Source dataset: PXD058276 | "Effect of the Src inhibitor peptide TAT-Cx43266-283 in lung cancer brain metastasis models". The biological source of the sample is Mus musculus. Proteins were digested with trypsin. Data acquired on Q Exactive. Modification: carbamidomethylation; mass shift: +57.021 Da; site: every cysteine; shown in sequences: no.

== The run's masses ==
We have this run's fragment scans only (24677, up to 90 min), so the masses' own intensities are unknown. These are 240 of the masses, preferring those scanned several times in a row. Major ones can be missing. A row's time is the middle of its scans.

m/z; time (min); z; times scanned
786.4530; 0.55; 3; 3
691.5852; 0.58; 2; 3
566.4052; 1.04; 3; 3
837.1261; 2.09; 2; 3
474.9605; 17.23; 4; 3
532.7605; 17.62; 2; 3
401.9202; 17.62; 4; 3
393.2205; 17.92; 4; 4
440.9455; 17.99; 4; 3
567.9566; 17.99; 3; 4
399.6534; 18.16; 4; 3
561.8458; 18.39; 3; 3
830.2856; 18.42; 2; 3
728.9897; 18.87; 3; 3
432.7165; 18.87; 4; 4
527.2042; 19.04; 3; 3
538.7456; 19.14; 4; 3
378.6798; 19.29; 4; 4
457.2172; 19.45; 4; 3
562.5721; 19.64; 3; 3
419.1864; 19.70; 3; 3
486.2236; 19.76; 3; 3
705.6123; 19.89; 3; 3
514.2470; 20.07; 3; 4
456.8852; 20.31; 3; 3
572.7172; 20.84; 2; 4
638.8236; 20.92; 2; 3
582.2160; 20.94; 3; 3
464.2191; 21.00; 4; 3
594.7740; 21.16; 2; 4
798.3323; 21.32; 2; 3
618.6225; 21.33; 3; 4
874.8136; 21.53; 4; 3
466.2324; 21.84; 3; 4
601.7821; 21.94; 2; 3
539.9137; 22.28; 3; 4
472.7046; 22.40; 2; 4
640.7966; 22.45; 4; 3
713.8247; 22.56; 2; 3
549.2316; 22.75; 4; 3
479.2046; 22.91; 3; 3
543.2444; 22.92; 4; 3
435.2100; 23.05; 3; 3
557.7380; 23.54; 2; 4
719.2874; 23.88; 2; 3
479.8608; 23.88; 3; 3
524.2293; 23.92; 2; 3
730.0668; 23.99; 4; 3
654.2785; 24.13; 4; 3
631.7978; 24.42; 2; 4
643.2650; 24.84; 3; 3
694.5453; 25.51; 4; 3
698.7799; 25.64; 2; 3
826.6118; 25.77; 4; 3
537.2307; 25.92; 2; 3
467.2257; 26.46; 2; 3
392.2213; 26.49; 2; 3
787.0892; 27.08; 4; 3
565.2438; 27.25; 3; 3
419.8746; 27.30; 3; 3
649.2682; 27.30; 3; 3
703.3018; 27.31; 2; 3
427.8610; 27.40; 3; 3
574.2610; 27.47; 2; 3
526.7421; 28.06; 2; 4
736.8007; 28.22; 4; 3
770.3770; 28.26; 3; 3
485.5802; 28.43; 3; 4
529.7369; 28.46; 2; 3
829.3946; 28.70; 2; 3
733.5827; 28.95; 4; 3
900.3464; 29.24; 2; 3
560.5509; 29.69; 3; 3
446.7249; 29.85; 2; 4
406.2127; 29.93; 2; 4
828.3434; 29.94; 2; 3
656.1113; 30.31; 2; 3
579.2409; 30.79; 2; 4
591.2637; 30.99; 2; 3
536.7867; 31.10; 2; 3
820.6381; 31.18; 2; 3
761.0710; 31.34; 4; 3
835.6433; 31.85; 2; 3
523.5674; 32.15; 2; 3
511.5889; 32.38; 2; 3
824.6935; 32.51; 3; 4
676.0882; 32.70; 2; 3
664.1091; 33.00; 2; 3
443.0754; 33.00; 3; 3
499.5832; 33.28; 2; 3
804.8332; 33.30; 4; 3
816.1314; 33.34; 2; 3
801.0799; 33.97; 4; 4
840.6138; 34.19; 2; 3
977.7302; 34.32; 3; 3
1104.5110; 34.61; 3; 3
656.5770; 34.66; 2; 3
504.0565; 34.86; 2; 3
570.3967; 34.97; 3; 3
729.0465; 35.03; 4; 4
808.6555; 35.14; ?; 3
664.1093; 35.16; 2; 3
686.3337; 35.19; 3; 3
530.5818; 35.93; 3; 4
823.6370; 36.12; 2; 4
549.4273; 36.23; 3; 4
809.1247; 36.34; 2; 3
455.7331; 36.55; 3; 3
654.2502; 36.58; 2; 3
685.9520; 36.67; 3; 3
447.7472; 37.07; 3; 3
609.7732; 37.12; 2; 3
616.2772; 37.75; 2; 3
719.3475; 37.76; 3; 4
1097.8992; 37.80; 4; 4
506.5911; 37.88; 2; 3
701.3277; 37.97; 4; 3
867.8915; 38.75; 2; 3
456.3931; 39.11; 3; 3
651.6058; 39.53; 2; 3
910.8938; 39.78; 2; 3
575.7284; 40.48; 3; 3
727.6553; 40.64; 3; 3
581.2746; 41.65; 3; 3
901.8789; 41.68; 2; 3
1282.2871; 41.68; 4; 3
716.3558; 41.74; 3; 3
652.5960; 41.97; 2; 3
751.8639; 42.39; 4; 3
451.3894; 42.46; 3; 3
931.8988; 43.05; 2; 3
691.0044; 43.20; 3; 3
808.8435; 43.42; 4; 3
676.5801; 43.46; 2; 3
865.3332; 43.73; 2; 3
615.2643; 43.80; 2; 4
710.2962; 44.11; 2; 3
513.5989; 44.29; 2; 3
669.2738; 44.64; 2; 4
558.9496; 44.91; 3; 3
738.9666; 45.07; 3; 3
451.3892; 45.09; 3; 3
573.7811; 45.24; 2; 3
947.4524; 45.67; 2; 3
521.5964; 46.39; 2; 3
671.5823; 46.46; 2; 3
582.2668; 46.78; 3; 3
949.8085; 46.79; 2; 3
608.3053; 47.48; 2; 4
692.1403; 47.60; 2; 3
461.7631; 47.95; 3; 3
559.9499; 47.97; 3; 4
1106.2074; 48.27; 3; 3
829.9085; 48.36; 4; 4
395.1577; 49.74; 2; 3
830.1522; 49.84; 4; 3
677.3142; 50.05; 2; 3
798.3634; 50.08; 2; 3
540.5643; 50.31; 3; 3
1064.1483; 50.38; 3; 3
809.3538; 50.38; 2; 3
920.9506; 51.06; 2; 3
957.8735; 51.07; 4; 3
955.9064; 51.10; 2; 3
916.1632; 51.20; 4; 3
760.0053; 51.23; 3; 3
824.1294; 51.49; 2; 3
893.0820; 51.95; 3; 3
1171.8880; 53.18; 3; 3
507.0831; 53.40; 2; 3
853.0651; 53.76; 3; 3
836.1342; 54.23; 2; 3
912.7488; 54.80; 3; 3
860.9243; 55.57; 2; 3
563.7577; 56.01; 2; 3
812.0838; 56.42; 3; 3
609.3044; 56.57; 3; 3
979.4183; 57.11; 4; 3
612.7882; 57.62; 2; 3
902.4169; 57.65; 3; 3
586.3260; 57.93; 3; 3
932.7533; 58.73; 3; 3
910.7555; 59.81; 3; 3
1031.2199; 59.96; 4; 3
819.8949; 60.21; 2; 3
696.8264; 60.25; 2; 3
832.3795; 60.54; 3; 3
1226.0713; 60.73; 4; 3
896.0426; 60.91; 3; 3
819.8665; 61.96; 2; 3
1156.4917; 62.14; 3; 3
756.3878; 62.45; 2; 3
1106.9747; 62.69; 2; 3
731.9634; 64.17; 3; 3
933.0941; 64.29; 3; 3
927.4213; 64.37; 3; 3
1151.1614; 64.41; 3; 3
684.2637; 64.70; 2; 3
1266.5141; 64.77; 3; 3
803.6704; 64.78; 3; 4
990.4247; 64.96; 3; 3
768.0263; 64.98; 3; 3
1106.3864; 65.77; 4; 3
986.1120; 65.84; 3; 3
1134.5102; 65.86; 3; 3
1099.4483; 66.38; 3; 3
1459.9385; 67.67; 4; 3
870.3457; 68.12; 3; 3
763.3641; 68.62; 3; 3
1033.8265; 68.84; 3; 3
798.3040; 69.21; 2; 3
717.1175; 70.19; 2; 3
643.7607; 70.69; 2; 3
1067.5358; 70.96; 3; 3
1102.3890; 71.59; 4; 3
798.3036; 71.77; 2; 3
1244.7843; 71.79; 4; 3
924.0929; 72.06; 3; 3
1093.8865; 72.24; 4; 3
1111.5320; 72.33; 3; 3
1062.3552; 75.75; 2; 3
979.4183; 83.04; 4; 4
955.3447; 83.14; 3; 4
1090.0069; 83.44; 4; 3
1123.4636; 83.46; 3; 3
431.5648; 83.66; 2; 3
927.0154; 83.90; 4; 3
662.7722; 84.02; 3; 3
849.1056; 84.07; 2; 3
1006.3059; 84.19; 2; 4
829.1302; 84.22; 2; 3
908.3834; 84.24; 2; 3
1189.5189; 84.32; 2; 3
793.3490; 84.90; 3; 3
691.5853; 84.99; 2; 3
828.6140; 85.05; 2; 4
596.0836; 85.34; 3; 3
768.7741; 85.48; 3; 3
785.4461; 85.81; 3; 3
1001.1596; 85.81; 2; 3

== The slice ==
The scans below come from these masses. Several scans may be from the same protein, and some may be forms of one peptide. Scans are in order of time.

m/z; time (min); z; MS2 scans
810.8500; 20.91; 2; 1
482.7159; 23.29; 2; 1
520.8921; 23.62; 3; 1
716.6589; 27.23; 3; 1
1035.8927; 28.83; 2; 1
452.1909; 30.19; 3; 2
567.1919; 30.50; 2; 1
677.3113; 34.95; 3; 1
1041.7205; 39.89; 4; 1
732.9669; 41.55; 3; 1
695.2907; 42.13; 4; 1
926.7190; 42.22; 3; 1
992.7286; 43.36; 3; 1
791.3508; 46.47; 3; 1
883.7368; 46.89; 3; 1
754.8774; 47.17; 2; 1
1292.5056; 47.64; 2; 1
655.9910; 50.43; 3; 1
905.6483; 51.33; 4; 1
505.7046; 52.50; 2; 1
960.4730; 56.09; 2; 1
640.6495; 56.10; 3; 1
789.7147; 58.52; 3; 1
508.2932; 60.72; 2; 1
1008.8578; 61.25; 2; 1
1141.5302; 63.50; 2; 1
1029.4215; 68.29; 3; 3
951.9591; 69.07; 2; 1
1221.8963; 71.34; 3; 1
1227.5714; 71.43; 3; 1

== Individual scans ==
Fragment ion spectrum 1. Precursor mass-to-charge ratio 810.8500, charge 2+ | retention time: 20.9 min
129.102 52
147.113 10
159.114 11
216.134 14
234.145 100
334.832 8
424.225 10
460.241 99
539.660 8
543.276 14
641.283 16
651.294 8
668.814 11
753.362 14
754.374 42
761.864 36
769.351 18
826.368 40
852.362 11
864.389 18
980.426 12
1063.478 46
Suggested sequence: VSSETHQGPGT[+79.9663]PESK, 99%
Protein: Nuclear mitotic apparatus protein 1 (Numa1, E9Q7G0)
Annotated peaks: 147.113 = y1, 234.145 = y2, 460.241 = y4, 852.362 = y8, 641.283 = b6, 769.351 = b7, 826.368 = b8, 980.426 = b10, 129.102 = y1-H2O, 216.134 = y2-H2O, 543.276 = y5-H3PO4, 754.374 = y8-H3PO4, 668.814 = y13-H3PO4 2+, 1063.478 = b11-H3PO4, 159.114 = a2, 761.864 = parent-H3PO4 2+

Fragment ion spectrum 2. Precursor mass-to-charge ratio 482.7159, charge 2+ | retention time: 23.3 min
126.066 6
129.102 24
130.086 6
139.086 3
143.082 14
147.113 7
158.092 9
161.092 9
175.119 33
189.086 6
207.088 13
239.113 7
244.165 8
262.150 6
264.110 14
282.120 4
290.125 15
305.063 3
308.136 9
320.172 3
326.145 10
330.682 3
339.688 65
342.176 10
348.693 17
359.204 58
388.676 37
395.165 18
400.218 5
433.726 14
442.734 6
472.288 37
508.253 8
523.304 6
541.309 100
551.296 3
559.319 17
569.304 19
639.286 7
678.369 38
Suggested sequence: STHS[+79.9663]LPSR, 99%
Protein: Protein transport protein Sec16A (Sec16a, E9QAT4)
Annotated peaks: 175.119 = y1, 262.150 = y2, 359.204 = y3, 472.288 = y4, 639.286 = y5, 388.676 = y6 2+, 189.086 = b2, 326.145 = b3, 158.092 = y1-NH3, 342.176 = y3-NH3, 541.309 = y5-H3PO4, 678.369 = y6-H3PO4, 339.688 = y6-H3PO4 2+, 308.136 = b3-H2O, 395.165 = b4-H3PO4, 508.253 = b5-H3PO4, 161.092 = a2, 433.726 = parent-H3PO4 2+, 239.113 = int TH, 305.063 = int HS[+79.9663]

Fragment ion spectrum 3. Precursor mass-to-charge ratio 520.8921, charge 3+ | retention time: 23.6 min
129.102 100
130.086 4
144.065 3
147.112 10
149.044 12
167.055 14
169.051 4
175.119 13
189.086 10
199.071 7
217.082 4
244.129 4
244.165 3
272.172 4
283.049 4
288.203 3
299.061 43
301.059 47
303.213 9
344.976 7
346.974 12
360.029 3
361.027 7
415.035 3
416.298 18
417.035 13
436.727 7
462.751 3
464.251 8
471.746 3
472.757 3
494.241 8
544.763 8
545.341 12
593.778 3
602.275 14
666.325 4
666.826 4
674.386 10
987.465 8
Suggested sequence: unknown

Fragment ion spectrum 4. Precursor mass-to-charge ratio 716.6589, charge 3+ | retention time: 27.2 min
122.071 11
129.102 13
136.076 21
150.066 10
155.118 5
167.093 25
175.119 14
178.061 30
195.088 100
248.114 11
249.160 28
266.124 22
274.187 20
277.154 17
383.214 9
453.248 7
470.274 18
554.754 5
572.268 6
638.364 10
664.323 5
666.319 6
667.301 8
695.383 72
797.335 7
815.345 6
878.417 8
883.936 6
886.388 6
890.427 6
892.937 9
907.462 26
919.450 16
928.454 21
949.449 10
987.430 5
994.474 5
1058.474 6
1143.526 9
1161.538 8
Suggested sequence: GHAGGQRPEPSS[+79.9663]PDGPAPPTR, 70%; alternatively GHAGGQRPEPS[+79.9663]SPDGPAPPTR, 20%
The site of the modification is ambiguous.
Protein: GTP-binding protein REM 2 (Rem2, Q8VEL9)
Annotated peaks under the best match: 175.119 = y1, 470.274 = y4, 638.364 = y6, 695.383 = y7, 907.462 = y9, 195.088 = b2, 266.124 = b3, 664.323 = b7, 890.427 = b9, 987.430 = b20 2+, 453.248 = y4-NH3, 892.937 = y18-H3PO4 2+, 928.454 = y19-H3PO4 2+, 248.114 = b3-H2O, 1143.526 = b12-H3PO4, 572.268 = b12-H3PO4 2+, 167.093 = a2

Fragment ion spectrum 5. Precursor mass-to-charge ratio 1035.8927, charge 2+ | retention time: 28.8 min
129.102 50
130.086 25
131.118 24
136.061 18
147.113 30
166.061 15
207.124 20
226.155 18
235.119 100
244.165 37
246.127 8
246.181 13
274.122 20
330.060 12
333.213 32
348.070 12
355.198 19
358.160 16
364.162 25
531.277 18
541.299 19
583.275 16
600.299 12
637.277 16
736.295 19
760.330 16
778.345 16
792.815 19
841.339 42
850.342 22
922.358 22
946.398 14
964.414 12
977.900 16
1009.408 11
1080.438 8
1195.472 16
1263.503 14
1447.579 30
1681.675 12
Suggested sequence: LCPHEQEDADCSS[+79.9663]ESVK, 65%; alternatively LCPHEQEDADCS[+79.9663]SESVK, 30%
The site of the modification is ambiguous.
Protein: Macrophage scavenger receptor types I and II (Msr1, P30204)
Annotated peaks under the best match: 147.113 = y1, 246.181 = y2, 333.213 = y3, 274.122 = b2, 637.277 = b5, 1009.408 = b8, 1080.438 = b9, 1195.472 = b10, 129.102 = y1-H2O, 130.086 = y1-NH3, 531.277 = y5-H3PO4, 778.345 = y7-H3PO4, 964.414 = y9-H3PO4, 850.342 = y15-H3PO4 2+, 246.127 = a2, 364.162 = int PHE, 736.295 = int PHEQED

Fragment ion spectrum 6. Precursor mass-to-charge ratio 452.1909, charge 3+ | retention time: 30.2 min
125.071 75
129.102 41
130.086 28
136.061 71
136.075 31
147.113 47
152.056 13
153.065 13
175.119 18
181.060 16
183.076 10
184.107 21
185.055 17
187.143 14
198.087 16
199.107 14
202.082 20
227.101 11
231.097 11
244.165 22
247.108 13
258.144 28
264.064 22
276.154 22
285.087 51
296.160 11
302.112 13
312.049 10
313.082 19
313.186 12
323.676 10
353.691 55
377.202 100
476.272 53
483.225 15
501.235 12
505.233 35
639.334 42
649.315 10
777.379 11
Suggested sequence: none found

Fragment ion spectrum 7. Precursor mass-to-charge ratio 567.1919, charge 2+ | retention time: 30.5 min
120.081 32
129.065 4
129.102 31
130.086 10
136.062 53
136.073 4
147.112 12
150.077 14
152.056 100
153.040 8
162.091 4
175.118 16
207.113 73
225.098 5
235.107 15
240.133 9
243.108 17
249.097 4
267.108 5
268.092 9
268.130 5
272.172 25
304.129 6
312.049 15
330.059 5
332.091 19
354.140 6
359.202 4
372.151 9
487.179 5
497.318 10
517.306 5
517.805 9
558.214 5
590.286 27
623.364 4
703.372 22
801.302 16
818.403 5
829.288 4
Suggested sequence: SFS[+79.9663]SSADEHS, 65%; alternatively SFSS[+79.9663]SADEHS, 20%; alternatively SFSSS[+79.9663]ADEHS, 10%
The site of the modification is ambiguous.
Protein: Small glutamine-rich tetratricopeptide repeat-containing protein beta (Sgtb, Q8VD33)
Annotated peaks under the best match: 243.108 = y2, 372.151 = y3, 487.179 = y4, 558.214 = y5, 235.107 = b2, 225.098 = y2-H2O, 354.140 = y3-H2O, 801.302 = y8-H3PO4, 304.129 = b3-H3PO4, 207.113 = a2, 120.081 = imm F

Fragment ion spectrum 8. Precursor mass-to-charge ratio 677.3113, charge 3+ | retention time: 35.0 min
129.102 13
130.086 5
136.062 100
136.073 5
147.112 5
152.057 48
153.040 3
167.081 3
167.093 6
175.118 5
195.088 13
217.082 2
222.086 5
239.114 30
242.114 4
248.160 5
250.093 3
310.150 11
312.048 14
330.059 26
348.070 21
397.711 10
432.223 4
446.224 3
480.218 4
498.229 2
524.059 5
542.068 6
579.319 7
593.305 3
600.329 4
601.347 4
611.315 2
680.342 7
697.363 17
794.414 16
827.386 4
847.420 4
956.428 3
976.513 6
Suggested sequence: THASTLSEELS[+79.9663]PPSHQTK, 99%
Protein: Nuclear mitotic apparatus protein 1 (Numa1, E9Q7G0)
Annotated peaks: 147.112 = y1, 248.160 = y2, 697.363 = y6, 794.414 = y7, 397.711 = y7 2+, 239.114 = b2, 310.150 = b3, 498.229 = b5, 611.315 = b6, 827.386 = b8, 956.428 = b9, 129.102 = y1-H2O, 130.086 = y1-NH3, 432.223 = y8-H3PO4 2+, 976.513 = y9-H3PO4, 847.420 = y16-H3PO4 2+, 480.218 = b5-H2O, 593.305 = b6-H2O, 680.342 = b7-H2O

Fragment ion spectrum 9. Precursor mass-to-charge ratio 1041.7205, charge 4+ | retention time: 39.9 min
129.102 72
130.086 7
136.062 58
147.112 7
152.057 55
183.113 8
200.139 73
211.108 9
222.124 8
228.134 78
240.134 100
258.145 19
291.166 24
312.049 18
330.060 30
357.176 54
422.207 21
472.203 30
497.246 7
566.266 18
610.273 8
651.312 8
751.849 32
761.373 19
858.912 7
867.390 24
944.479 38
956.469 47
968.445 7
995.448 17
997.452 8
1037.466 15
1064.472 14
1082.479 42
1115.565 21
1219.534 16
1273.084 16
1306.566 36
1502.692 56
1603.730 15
Suggested sequence: NIEKPTGTDPAGRDS[+79.9663]PIQSCQDLTPVSHSQSETQMGSK, 90%
Protein: Netrin receptor DCC (Dcc, P70211)
Annotated peaks: 147.112 = y1, 291.166 = y3, 422.207 = y4, 651.312 = y6, 867.390 = y8, 995.448 = y9, 1082.479 = y10, 1219.534 = y11, 610.273 = y11 2+, 1306.566 = y12, 1502.692 = y14, 751.849 = y14 2+, 1603.730 = y15, 858.912 = y16 2+, 1273.084 = y23 2+, 228.134 = b2, 357.176 = b3, 956.469 = b9, 129.102 = y1-H2O, 130.086 = y1-NH3, 1064.472 = y10-H2O, 211.108 = b2-NH3, 761.373 = b15-H3PO4 2+, 200.139 = a2, 1037.466 = parent-NH3 4+, 240.134 = int EK-H2O, 258.145 = int EK, 472.203 = int PTGTD, 497.246 = int PAGRD

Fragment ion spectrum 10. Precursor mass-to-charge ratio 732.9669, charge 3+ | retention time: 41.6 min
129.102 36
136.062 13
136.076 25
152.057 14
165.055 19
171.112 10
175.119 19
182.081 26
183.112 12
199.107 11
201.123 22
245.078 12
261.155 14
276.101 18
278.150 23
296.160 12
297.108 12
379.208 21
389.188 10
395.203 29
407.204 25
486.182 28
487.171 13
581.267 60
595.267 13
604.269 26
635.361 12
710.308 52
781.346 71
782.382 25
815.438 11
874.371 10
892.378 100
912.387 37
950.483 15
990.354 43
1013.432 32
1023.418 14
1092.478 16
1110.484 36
Suggested sequence: SIS[+79.9663]HPESGDPPTMAEGEGYR, 40%; alternatively S[+79.9663]ISHPESGDPPTMAEGEGYR, 35%; alternatively SISHPES[+79.9663]GDPPTMAEGEGYR, 20%
The site of the modification is ambiguous.
Protein: Acyl-coenzyme A thioesterase 11 (Acot11, Q8VHQ9)
Annotated peaks under the best match: 175.119 = y1, 395.203 = y3, 581.267 = y5, 710.308 = y6, 781.346 = y7, 912.387 = y8, 1013.432 = y9, 1110.484 = y10, 604.269 = y11 2+, 201.123 = b2, 990.354 = b9, 1092.478 = y10-H2O, 595.267 = y11-H2O 2+, 183.112 = b2-H2O, 407.204 = b4-H3PO4, 487.171 = b4-H2O, 892.378 = b9-H3PO4, 171.112 = int PT-CO, 199.107 = int PT, 278.150 = int PPT-H2O, 296.160 = int PPT, 486.182 = int PESGD, 136.076 = imm Y

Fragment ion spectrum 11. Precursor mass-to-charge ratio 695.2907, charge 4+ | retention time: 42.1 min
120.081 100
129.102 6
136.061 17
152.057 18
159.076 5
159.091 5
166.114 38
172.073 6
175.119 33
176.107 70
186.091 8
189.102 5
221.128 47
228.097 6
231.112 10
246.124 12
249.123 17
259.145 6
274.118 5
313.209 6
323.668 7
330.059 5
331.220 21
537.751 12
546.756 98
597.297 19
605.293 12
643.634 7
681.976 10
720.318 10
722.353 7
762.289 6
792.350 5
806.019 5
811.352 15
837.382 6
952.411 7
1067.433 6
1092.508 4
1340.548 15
Suggested sequence: FTGS[+79.9663]FDDDAEIHRDPYGEEADRR, 85%; alternatively other, 15%
Protein: Protein transport protein Sec16A (Sec16a, E9QAT4)
Annotated peaks: 175.119 = y1, 331.220 = y2, 166.114 = y2 2+, 259.145 = y4 2+, 323.668 = y5 2+, 1092.508 = y9, 546.756 = y9 2+, 605.293 = y15 3+, 643.634 = y16 3+, 681.976 = y17 3+, 720.318 = y18 3+, 249.123 = b2, 313.209 = y2-H2O, 537.751 = y9-H2O 2+, 231.112 = b2-H2O, 221.128 = a2, 159.076 = int TG, 120.081 = imm F

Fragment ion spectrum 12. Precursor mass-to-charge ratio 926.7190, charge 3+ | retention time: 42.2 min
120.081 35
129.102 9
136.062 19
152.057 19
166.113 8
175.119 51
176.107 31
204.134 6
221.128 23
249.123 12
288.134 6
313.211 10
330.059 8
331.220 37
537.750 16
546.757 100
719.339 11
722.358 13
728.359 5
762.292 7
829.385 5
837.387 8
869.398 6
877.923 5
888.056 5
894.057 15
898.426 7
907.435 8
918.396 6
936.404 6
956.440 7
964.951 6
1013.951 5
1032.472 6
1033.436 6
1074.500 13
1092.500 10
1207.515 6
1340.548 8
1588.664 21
Same neutral mass as scan 11, in a different charge state and at about the same time. Shared peaks include scan 11's b2, y1, y2, y2 2+, y9 and y9 2+.
Suggested sequence: FTGS[+79.9663]FDDDAEIHRDPYGEEADRR, 85%; alternatively other, 15%
Protein: Protein transport protein Sec16A (Sec16a, E9QAT4)
Annotated peaks: 175.119 = y1, 331.220 = y2, 166.113 = y2 2+, 1092.500 = y9, 546.757 = y9 2+, 907.435 = y15 2+, 964.951 = y16 2+, 249.123 = b2, 313.211 = y2-H2O, 1074.500 = y9-H2O, 537.750 = y9-H2O 2+, 898.426 = y15-H2O 2+, 956.440 = y16-NH3 2+, 1013.951 = y17-NH3 2+, 288.134 = b3-H2O, 1588.664 = b14-H3PO4, 221.128 = a2, 894.057 = parent-H3PO4 3+, 120.081 = imm F

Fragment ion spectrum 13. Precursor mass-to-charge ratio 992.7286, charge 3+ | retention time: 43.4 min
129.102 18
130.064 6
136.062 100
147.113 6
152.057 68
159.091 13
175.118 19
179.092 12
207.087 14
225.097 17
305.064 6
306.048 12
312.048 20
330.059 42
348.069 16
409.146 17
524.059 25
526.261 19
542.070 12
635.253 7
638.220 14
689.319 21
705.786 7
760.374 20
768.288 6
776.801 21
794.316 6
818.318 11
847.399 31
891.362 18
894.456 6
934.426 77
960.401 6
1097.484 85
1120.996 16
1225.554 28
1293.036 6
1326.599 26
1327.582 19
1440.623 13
Suggested sequence: S[+79.9663]HSDNDRPNCSWNTQYSSAYYTSR, 65%; alternatively SHS[+79.9663]DNDRPNCSWNTQYSSAYYTSR, 35%
The site of the modification is ambiguous.
Protein: Isoform 3 of Serine/arginine-rich splicing factor 10 (Srsf10, Q9R0U0-3)
Annotated peaks under the best match: 175.118 = y1, 526.261 = y4, 689.319 = y5, 760.374 = y6, 847.399 = y7, 934.426 = y8, 1097.484 = y9, 1225.554 = y10, 1326.599 = y11, 1440.623 = y12, 1120.996 = y18 2+, 1293.036 = y21 2+, 305.064 = b2, 207.087 = b2-H3PO4, 409.146 = b4-H3PO4, 638.220 = b6-H3PO4, 794.316 = b7-H3PO4, 891.362 = b8-H3PO4, 776.801 = b13-H3PO4 2+, 225.097 = int HS, 159.091 = imm W

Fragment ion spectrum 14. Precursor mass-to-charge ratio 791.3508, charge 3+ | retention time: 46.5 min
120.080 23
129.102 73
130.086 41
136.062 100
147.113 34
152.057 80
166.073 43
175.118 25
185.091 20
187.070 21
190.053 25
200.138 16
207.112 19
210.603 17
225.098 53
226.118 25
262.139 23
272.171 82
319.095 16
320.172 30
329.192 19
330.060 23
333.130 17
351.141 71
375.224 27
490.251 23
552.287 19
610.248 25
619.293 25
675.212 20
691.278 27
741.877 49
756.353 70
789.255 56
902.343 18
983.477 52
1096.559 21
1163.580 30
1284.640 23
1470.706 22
Suggested sequence: HSGS[+79.9663]PENLGESTLNIHEDLDK, 98%
Protein: Nuclear receptor coactivator 7 (Ncoa7, Q6DFV7)
Annotated peaks: 147.113 = y1, 262.139 = y2, 375.224 = y3, 490.251 = y4, 619.293 = y5, 756.353 = y6, 983.477 = y8, 1096.559 = y9, 1284.640 = y11, 1470.706 = y13, 225.098 = b2, 675.212 = b6, 789.255 = b7, 902.343 = b8, 129.102 = y1-H2O, 130.086 = y1-NH3, 351.141 = b4-H3PO4, 691.278 = b7-H3PO4, 187.070 = int GE

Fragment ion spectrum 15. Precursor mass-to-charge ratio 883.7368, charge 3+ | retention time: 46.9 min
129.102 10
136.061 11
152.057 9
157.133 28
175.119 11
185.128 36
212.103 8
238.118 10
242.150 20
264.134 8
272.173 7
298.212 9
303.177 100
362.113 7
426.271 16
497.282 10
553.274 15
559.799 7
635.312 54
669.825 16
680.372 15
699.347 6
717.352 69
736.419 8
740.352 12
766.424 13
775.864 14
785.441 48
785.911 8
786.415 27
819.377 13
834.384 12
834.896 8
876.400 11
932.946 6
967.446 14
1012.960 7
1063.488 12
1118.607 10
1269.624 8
Suggested sequence: ALIQTCLNSPDS[+79.9663]PPRSDPTTDQR, 99%
Protein: Serum response factor (Srf, Q9JM73)
Annotated peaks: 175.119 = y1, 303.177 = y2, 717.352 = y6, 1269.624 = y11, 635.312 = y11 2+, 185.128 = b2, 298.212 = b3, 426.271 = b4, 699.347 = y6-H2O, 669.825 = y12-H3PO4 2+, 775.864 = y14-H3PO4 2+, 819.377 = y15-H3PO4 2+, 876.400 = y16-H3PO4 2+, 932.946 = y17-H3PO4 2+, 1012.960 = y18-H3PO4 2+, 1063.488 = y19-H3PO4 2+, 157.133 = a2, 242.150 = int IQ, 362.113 = int S[+79.9663]PP, 553.274 = int PPRSD

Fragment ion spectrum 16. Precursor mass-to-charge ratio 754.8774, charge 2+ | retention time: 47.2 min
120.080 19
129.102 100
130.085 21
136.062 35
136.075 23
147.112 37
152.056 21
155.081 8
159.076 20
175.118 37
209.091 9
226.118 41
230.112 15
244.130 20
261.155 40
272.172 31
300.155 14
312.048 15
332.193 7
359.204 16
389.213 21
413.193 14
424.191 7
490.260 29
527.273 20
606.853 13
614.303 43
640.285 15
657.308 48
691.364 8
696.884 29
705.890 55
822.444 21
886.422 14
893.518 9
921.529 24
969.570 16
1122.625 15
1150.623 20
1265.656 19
Suggested sequence: [+42.0106]-SS[+79.9663]SRPVALVTGANK, 60%; alternatively [+42.0106]-S[+79.9663]SSRPVALVTGANK, 30%; alternatively [+42.0106]-SSS[+79.9663]RPVALVTGANK, 5%
The site of the modification is ambiguous.
Protein: Carbonyl reductase [NADPH] 1 (Cbr1, P48758)
Annotated peaks under the best match: 147.112 = y1, 261.155 = y2, 332.193 = y3, 389.213 = y4, 490.260 = y5, 969.570 = y10, 606.853 = y12 2+, 129.102 = y1-H2O, 130.085 = y1-NH3, 244.130 = y2-NH3, 822.444 = b8-H3PO4, 1150.623 = b12-H3PO4, 705.890 = parent-H3PO4 2+, 230.112 = int TGA

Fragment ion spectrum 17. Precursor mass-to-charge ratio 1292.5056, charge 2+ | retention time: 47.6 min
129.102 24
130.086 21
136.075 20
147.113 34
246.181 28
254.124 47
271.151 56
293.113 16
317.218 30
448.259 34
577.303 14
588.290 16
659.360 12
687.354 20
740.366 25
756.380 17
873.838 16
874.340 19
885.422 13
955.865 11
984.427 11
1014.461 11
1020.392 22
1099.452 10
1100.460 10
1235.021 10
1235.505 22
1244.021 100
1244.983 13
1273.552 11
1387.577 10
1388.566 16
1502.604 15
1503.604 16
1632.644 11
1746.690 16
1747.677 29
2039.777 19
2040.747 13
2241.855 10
Suggested sequence: NRPGYVS[+79.9663]EEEEDDEDYEMAVK, 99%
Protein: E3 SUMO-protein ligase RanBP2 (Ranbp2, Q9ERU9)
Annotated peaks: 147.113 = y1, 246.181 = y2, 317.218 = y3, 448.259 = y4, 577.303 = y5, 740.366 = y6, 984.427 = y8, 1099.452 = y9, 271.151 = b2, 588.290 = b5, 687.354 = b6, 129.102 = y1-H2O, 130.086 = y1-NH3, 254.124 = b2-NH3, 756.380 = b7-H3PO4, 885.422 = b8-H3PO4, 1014.461 = b9-H3PO4, 1387.577 = b12-H3PO4, 1502.604 = b13-H3PO4, 873.838 = b15-H3PO4 2+, 659.360 = a6, 293.113 = int YE, 136.075 = imm Y, 874.340 = b15-H3PO4 2+ M+1, 1100.460 = y9 M+1, 1503.604 = b13-H3PO4 M+1

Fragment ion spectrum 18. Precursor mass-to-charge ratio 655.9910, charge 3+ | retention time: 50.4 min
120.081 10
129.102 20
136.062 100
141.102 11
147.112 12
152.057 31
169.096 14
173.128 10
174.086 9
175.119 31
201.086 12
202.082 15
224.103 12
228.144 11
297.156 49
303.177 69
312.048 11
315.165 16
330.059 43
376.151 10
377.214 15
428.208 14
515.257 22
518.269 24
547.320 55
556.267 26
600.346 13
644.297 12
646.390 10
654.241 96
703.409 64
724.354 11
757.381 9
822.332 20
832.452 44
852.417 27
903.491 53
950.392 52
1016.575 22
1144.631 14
Suggested sequence: RAS[+79.9663]MQPAQIAEGVGITTR, 99%
Protein: Nuclear mitotic apparatus protein 1 (Numa1, E9Q7G0)
Annotated peaks: 175.119 = y1, 377.214 = y3, 547.320 = y5, 646.390 = y6, 703.409 = y7, 832.452 = y8, 903.491 = y9, 1016.575 = y10, 1144.631 = y11, 228.144 = b2, 654.241 = b5, 376.151 = b6 2+, 822.332 = b7, 950.392 = b8, 428.208 = b4-H3PO4, 556.267 = b5-H3PO4, 724.354 = b7-H3PO4, 852.417 = b8-H3PO4, 141.102 = int PA-CO, 169.096 = int PA, 201.086 = int AE, 297.156 = int QPA

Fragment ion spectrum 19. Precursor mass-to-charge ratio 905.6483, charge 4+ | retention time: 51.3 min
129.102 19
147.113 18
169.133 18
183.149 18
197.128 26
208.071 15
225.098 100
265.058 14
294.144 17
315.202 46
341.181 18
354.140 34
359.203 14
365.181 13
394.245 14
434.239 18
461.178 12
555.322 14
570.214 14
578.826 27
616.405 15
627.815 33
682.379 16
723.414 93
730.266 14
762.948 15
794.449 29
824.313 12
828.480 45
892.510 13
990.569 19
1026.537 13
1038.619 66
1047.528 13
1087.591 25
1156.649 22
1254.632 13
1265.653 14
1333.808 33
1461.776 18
Suggested sequence: SHETDGGS[+79.9663]AHGDEEDDGPHFEPVVPLPDKIEVK, 85%; alternatively other, 15%
Protein: E3 SUMO-protein ligase RanBP2 (Ranbp2, Q9ERU9)
Annotated peaks: 147.113 = y1, 616.405 = y5, 828.480 = y7, 1038.619 = y9, 1333.808 = y12, 225.098 = b2, 354.140 = b3, 570.214 = b5, 129.102 = y1-H2O, 723.414 = y13-NH3 2+, 824.313 = b9-H3PO4, 169.133 = int PV-CO, 197.128 = int PV, 341.181 = int PDK, 682.379 = int PDKIEV

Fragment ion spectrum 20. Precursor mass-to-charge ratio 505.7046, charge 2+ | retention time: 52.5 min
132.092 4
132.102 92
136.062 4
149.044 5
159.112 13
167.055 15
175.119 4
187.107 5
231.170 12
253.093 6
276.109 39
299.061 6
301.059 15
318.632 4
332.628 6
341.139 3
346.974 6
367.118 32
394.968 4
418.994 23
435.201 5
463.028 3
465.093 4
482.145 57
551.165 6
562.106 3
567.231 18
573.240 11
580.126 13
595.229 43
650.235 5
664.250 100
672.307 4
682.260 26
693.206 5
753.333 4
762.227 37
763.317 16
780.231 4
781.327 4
Suggested sequence: S[+79.9663]CHDLSVL, 99%
Protein: GTP-binding protein REM 2 (Rem2, Q8VEL9) (or a close relative)
Annotated peaks: 132.102 = y1, 231.170 = y2, 465.093 = b3, 580.126 = b4, 693.206 = b5, 780.231 = b6, 367.118 = b3-H3PO4, 482.145 = b4-H3PO4, 562.106 = b4-H2O, 595.229 = b5-H3PO4, 682.260 = b6-H3PO4, 762.227 = b6-H2O, 781.327 = b7-H3PO4, 159.112 = int SV-CO, 187.107 = int SV, 253.093 = int HD

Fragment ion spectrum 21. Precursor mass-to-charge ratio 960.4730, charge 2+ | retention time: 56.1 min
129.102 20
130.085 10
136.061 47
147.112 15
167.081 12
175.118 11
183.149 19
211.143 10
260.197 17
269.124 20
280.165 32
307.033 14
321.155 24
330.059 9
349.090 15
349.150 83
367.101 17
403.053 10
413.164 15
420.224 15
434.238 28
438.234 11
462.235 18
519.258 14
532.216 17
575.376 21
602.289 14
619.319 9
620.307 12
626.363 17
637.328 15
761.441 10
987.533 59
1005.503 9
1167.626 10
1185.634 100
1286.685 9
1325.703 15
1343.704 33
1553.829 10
Suggested sequence: QAS[+79.9663]PLGTPTPEADTTLLK, 99%
Protein: GTP-binding protein REM 2 (Rem2, Q8VEL9)
Annotated peaks: 147.112 = y1, 260.197 = y2, 575.376 = y5, 761.441 = y7, 987.533 = y9, 1185.634 = y11, 1286.685 = y12, 1343.704 = y13, 1553.829 = y15, 367.101 = b3, 129.102 = y1-H2O, 130.085 = y1-NH3, 1167.626 = y11-H2O, 1325.703 = y13-H2O, 269.124 = b3-H3PO4, 349.090 = b3-H2O, 637.328 = b7-H3PO4, 183.149 = int PL-CO, 211.143 = int PL, 413.164 = int PEAD

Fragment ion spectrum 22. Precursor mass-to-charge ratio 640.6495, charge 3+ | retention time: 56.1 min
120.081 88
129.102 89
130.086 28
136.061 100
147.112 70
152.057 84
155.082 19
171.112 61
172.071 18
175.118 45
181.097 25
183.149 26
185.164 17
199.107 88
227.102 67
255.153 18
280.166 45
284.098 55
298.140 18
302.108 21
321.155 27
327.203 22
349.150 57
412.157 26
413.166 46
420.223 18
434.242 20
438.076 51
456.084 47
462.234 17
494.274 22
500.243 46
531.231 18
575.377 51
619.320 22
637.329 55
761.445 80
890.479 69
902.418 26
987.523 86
Same neutral mass as scan 21, in a different charge state and at about the same time. Shared peaks include scan 21's y1, y5, y7 and y9.
Suggested sequence: QAS[+79.9663]PLGTPTPEADTTLLK, 55%; alternatively QASPLGT[+79.9663]PTPEADTTLLK, 30%; alternatively other, 15%
The site of the modification is ambiguous.
Protein: GTP-binding protein REM 2 (Rem2, Q8VEL9)
Annotated peaks under the best match: 147.112 = y1, 575.377 = y5, 761.445 = y7, 890.479 = y8, 987.523 = y9, 494.274 = y9 2+, 129.102 = y1-H2O, 130.086 = y1-NH3, 637.329 = b7-H3PO4, 298.140 = int PEA, 413.166 = int PEAD

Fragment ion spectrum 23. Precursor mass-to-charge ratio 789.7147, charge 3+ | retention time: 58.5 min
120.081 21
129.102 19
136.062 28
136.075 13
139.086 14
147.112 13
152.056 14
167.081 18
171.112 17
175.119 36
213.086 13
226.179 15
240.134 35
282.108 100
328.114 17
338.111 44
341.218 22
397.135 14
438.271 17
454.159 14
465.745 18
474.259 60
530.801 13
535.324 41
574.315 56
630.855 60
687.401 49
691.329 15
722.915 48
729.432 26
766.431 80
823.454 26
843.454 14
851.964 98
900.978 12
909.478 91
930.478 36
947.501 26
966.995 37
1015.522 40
Suggested sequence: LGS[+79.9663]PDDGNSALLSLPGYRPTTR, 99%
Protein: Nuclear mitotic apparatus protein 1 (Numa1, E9Q7G0)
Annotated peaks: 175.119 = y1, 947.501 = y8, 530.801 = y9 2+, 574.315 = y10 2+, 630.855 = y11 2+, 687.401 = y12 2+, 722.915 = y13 2+, 766.431 = y14 2+, 823.454 = y15 2+, 851.964 = y16 2+, 909.478 = y17 2+, 966.995 = y18 2+, 1015.522 = y19 2+, 171.112 = b2, 338.111 = b3, 930.478 = y8-NH3, 465.745 = y8-NH3 2+, 843.454 = y16-NH3 2+, 240.134 = b3-H3PO4, 213.086 = int PD, 328.114 = int PDD, 136.075 = imm Y

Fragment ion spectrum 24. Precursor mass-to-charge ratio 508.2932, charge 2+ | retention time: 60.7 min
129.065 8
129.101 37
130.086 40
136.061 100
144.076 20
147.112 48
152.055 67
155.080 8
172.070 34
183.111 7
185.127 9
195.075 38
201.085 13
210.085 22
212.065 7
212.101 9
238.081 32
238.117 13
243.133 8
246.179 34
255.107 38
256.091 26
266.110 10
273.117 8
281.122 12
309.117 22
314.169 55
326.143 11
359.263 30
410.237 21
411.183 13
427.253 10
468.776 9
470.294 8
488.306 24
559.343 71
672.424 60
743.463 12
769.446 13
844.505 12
Suggested sequence: unknown

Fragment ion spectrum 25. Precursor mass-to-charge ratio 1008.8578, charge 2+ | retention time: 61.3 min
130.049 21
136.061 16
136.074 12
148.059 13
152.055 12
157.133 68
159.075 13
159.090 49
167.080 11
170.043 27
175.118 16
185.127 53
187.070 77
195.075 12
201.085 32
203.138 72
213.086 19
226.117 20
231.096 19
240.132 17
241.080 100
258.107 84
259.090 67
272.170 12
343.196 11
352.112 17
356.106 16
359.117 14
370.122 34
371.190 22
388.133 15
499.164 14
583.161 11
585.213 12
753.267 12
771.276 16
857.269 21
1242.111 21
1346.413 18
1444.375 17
Suggested sequence: EEEEDNEDDGS[+79.9663]DLGEALA, 60%; alternatively other, 40%
Protein: Chromatin accessibility complex protein 1 (Chrac1, Q9JKP8), if the peptide is right
Annotated peaks: 203.138 = y2, 259.090 = b2, 388.133 = b3, 1444.375 = b12, 185.127 = y2-H2O, 241.080 = b2-H2O, 370.122 = b3-H2O, 499.164 = b4-H2O, 857.269 = b7-H2O, 1346.413 = b12-H3PO4, 231.096 = a2, 258.107 = int GEA, 359.117 = int EDN, 371.190 = int LGEA

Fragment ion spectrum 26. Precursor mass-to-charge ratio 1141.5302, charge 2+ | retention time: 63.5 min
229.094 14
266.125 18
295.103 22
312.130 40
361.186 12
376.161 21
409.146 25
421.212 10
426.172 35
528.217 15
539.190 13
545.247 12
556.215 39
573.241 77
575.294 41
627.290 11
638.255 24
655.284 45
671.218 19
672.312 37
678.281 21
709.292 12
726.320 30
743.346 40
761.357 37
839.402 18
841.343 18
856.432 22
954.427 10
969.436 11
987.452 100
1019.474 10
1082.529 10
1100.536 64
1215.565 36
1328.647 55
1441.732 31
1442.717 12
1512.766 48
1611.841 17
Suggested sequence: S[+79.9663]QNNFVAILDLPEGEHQYK, 99%
Protein: 5'-AMP-activated protein kinase subunit beta-1 (Prkab1, Q9R078)
Annotated peaks: 575.294 = y4, 761.357 = y6, 987.452 = y8, 1100.536 = y9, 1215.565 = y10, 1328.647 = y11, 1441.732 = y12, 1512.766 = y13, 1611.841 = y14, 671.218 = b5, 421.212 = y3-NH3, 969.436 = y8-H2O, 1082.529 = y9-H2O, 312.130 = b3-H3PO4, 426.172 = b4-H3PO4, 573.241 = b5-H3PO4, 672.312 = b6-H3PO4, 743.346 = b7-H3PO4, 856.432 = b8-H3PO4, 229.094 = int NN, 266.125 = int HQ, 361.186 = int NFV, 376.161 = int NNF, 678.281 = int PEGEHQ

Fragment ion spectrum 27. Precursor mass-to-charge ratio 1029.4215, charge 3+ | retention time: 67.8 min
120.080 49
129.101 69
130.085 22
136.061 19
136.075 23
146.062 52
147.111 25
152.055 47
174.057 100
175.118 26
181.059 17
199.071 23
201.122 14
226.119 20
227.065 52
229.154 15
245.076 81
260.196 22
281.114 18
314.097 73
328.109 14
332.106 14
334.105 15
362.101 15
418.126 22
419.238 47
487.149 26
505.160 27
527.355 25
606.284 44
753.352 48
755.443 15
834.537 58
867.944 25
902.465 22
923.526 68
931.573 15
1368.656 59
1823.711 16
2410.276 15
Suggested sequence: no peptide assigned

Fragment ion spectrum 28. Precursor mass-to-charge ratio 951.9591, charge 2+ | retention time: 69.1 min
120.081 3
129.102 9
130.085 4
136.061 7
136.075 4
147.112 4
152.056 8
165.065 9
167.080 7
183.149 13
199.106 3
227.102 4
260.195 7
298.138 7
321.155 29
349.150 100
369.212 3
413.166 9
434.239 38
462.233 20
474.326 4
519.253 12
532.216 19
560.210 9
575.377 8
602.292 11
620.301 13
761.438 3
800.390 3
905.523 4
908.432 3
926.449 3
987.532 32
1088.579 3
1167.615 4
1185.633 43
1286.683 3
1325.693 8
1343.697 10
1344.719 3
Compared with scan 21, this peptide measures about 17.03 Da lighter. Shared peaks include that scan's y1, y2, y5, y7, y9, y11, y12 and y13.
Suggested sequence: [-17.0265]-QAS[+79.9663]PLGTPTPEADTTLLK, 99%
Protein: GTP-binding protein REM 2 (Rem2, Q8VEL9)
Annotated peaks: 147.112 = y1, 260.195 = y2, 474.326 = y4, 575.377 = y5, 761.438 = y7, 987.532 = y9, 1088.579 = y10, 1185.633 = y11, 1286.683 = y12, 1343.697 = y13, 560.210 = b5, 129.102 = y1-H2O, 130.085 = y1-NH3, 1167.615 = y11-H2O, 1325.693 = y13-H2O, 165.065 = b2-H2O, 349.150 = b4-H3PO4, 462.233 = b5-H3PO4, 519.253 = b6-H3PO4, 620.301 = b7-H3PO4, 532.216 = a5, 199.106 = int TP, 227.102 = int PE, 298.138 = int PEA, 369.212 = int PLGT, 413.166 = int PEAD

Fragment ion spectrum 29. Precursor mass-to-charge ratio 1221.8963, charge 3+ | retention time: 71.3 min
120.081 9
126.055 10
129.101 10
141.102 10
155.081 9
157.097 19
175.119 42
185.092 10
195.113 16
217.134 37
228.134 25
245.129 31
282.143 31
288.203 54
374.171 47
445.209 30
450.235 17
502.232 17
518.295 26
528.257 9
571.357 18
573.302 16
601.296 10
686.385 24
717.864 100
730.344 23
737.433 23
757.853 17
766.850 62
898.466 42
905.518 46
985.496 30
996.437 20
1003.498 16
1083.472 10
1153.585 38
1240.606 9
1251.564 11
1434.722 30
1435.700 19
Suggested sequence: QVMSVVQDEESGLPFEAGVEPPSPASPDS[+79.9663]VTELR, 90%
Protein: Protein Niban 2 (Niban2, Q8R1F1)
Annotated peaks: 175.119 = y1, 288.203 = y2, 518.295 = y4, 996.437 = y8, 1083.472 = y9, 1251.564 = y11, 766.850 = y14 2+, 228.134 = b2, 686.385 = y6-H3PO4, 898.466 = y8-H3PO4, 985.496 = y9-H3PO4, 1153.585 = y11-H3PO4, 1240.606 = y12-H3PO4, 1434.722 = y14-H3PO4, 717.864 = y14-H3PO4 2+, 757.853 = y14-H2O 2+, 129.101 = int GV-CO, 157.097 = int GV, 185.092 = int PS, 195.113 = int PP, 217.134 = int PF-CO, 245.129 = int PF, 282.143 = int PPS, 374.171 = int PFE, 445.209 = int PFEA, 450.235 = int PPSPA, 502.232 = int PFEAG, 601.296 = int PFEAGV, 120.081 = imm F

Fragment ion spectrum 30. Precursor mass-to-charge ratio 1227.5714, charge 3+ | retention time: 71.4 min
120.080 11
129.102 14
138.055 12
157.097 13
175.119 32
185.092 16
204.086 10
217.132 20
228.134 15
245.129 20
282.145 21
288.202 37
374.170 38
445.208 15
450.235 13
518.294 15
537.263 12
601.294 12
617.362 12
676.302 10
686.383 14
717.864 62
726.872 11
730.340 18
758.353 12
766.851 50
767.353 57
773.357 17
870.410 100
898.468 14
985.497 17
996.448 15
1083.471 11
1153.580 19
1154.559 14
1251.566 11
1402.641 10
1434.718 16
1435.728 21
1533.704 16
Suggested sequence: QVM[+15.9949]SVVQDEESGLPFEAGVEPPSPASPDS[+79.9663]VTELR at M+1, 85%; alternatively other, 15%
Protein: Protein Niban 2 (Niban2, Q8R1F1)
Annotated peaks: 175.119 = y1, 288.202 = y2, 518.294 = y4, 617.362 = y5, 996.448 = y8, 1083.471 = y9, 1251.566 = y11, 766.851 = y14 2+, 228.134 = b2, 686.383 = y6-H3PO4, 898.468 = y8-H3PO4, 985.497 = y9-H3PO4, 1153.580 = y11-H3PO4, 1434.718 = y14-H3PO4, 717.864 = y14-H3PO4 2+, 129.102 = int GV-CO, 157.097 = int GV, 185.092 = int PS, 217.132 = int PF-CO, 245.129 = int PF, 282.145 = int PPS, 374.170 = int PFE, 445.208 = int PFEA, 450.235 = int PPSPA, 537.263 = int PPSPAS, 601.294 = int PFEAGV, 120.080 = imm F, 767.353 = y14 2+ M+1, 1435.728 = y14-H3PO4 M+1

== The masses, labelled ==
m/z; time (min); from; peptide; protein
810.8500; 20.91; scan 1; VSSETHQGPGT[+79.9663]PESK; Numa1
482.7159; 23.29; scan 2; STHS[+79.9663]LPSR; Sec16a
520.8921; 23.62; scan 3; unknown; -
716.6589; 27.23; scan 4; GHAGGQRPEPSS[+79.9663]PDGPAPPTR (site uncertain); Rem2
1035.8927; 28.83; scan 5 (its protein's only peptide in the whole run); LCPHEQEDADCSS[+79.9663]ESVK (site uncertain); Msr1 (rests on one peptide)
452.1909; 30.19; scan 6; unknown; -
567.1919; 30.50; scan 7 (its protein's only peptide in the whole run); SFS[+79.9663]SSADEHS (site uncertain); Sgtb (rests on one peptide)
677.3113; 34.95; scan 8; THASTLSEELS[+79.9663]PPSHQTK; Numa1
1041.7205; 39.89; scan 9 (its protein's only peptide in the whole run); NIEKPTGTDPAGRDS[+79.9663]PIQSCQDLTPVSHSQSETQMGSK; Dcc (rests on one peptide)
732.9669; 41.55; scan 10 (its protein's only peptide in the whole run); SIS[+79.9663]HPESGDPPTMAEGEGYR (site uncertain); Acot11 (rests on one peptide)
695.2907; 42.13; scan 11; FTGS[+79.9663]FDDDAEIHRDPYGEEADRR; Sec16a
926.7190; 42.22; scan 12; FTGS[+79.9663]FDDDAEIHRDPYGEEADRR; Sec16a
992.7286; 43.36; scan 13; S[+79.9663]HSDNDRPNCSWNTQYSSAYYTSR (site uncertain); Srsf10
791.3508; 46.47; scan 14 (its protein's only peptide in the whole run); HSGS[+79.9663]PENLGESTLNIHEDLDK; Ncoa7 (rests on one peptide)
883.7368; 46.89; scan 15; ALIQTCLNSPDS[+79.9663]PPRSDPTTDQR; Srf
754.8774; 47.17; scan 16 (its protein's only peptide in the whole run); [+42.0106]-SS[+79.9663]SRPVALVTGANK (site uncertain); Cbr1 (rests on one peptide)
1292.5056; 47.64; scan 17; NRPGYVS[+79.9663]EEEEDDEDYEMAVK; Ranbp2
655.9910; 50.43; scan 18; RAS[+79.9663]MQPAQIAEGVGITTR; Numa1
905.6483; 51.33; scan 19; SHETDGGS[+79.9663]AHGDEEDDGPHFEPVVPLPDKIEVK; Ranbp2
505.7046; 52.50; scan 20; S[+79.9663]CHDLSVL; Rem2 (or a close relative)
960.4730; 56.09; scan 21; QAS[+79.9663]PLGTPTPEADTTLLK; Rem2
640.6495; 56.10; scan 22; QAS[+79.9663]PLGTPTPEADTTLLK (site uncertain); Rem2
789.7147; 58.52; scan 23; LGS[+79.9663]PDDGNSALLSLPGYRPTTR; Numa1
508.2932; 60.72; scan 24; unknown; -
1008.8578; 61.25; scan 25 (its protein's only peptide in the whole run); EEEEDNEDDGS[+79.9663]DLGEALA (uncertain); Chrac1, if the peptide is right (rests on one peptide)
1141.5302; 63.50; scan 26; S[+79.9663]QNNFVAILDLPEGEHQYK; Prkab1
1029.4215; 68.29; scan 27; unknown; -
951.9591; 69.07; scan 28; [-17.0265]-QAS[+79.9663]PLGTPTPEADTTLLK; Rem2
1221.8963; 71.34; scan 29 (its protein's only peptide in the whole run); QVMSVVQDEESGLPFEAGVEPPSPASPDS[+79.9663]VTELR; Niban2 (rests on one peptide)
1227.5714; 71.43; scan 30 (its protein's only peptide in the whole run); QVM[+15.9949]SVVQDEESGLPFEAGVEPPSPASPDS[+79.9663]VTELR at M+1; Niban2 (rests on one peptide)

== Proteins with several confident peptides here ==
- Scans 1, 8, 18 and 23: 4 peptides of Nuclear mitotic apparatus protein 1 (Numa1, E9Q7G0). These scans cover residues 157-174, 1842-1863, 1949-1966 and 1972-1986 of its 2094 residues.
- Scans 2, 11 and 12: 2 peptides of Protein transport protein Sec16A (Sec16a, E9QAT4). These scans cover residues 1339-1361 and 1374-1381 of its 2357 residues.
- Scans 4, 20, 21, 22 and 28: 3 peptides of GTP-binding protein REM 2 (Rem2, Q8VEL9). These scans cover residues 25-42, 285-305 and 334-341 of its 341 residues. 1 of the peptides could also come from a close relative.
- Scans 17 and 19: 2 peptides of E3 SUMO-protein ligase RanBP2 (Ranbp2, Q9ERU9). These scans cover residues 1147-1179 and 2499-2519 of its 3053 residues.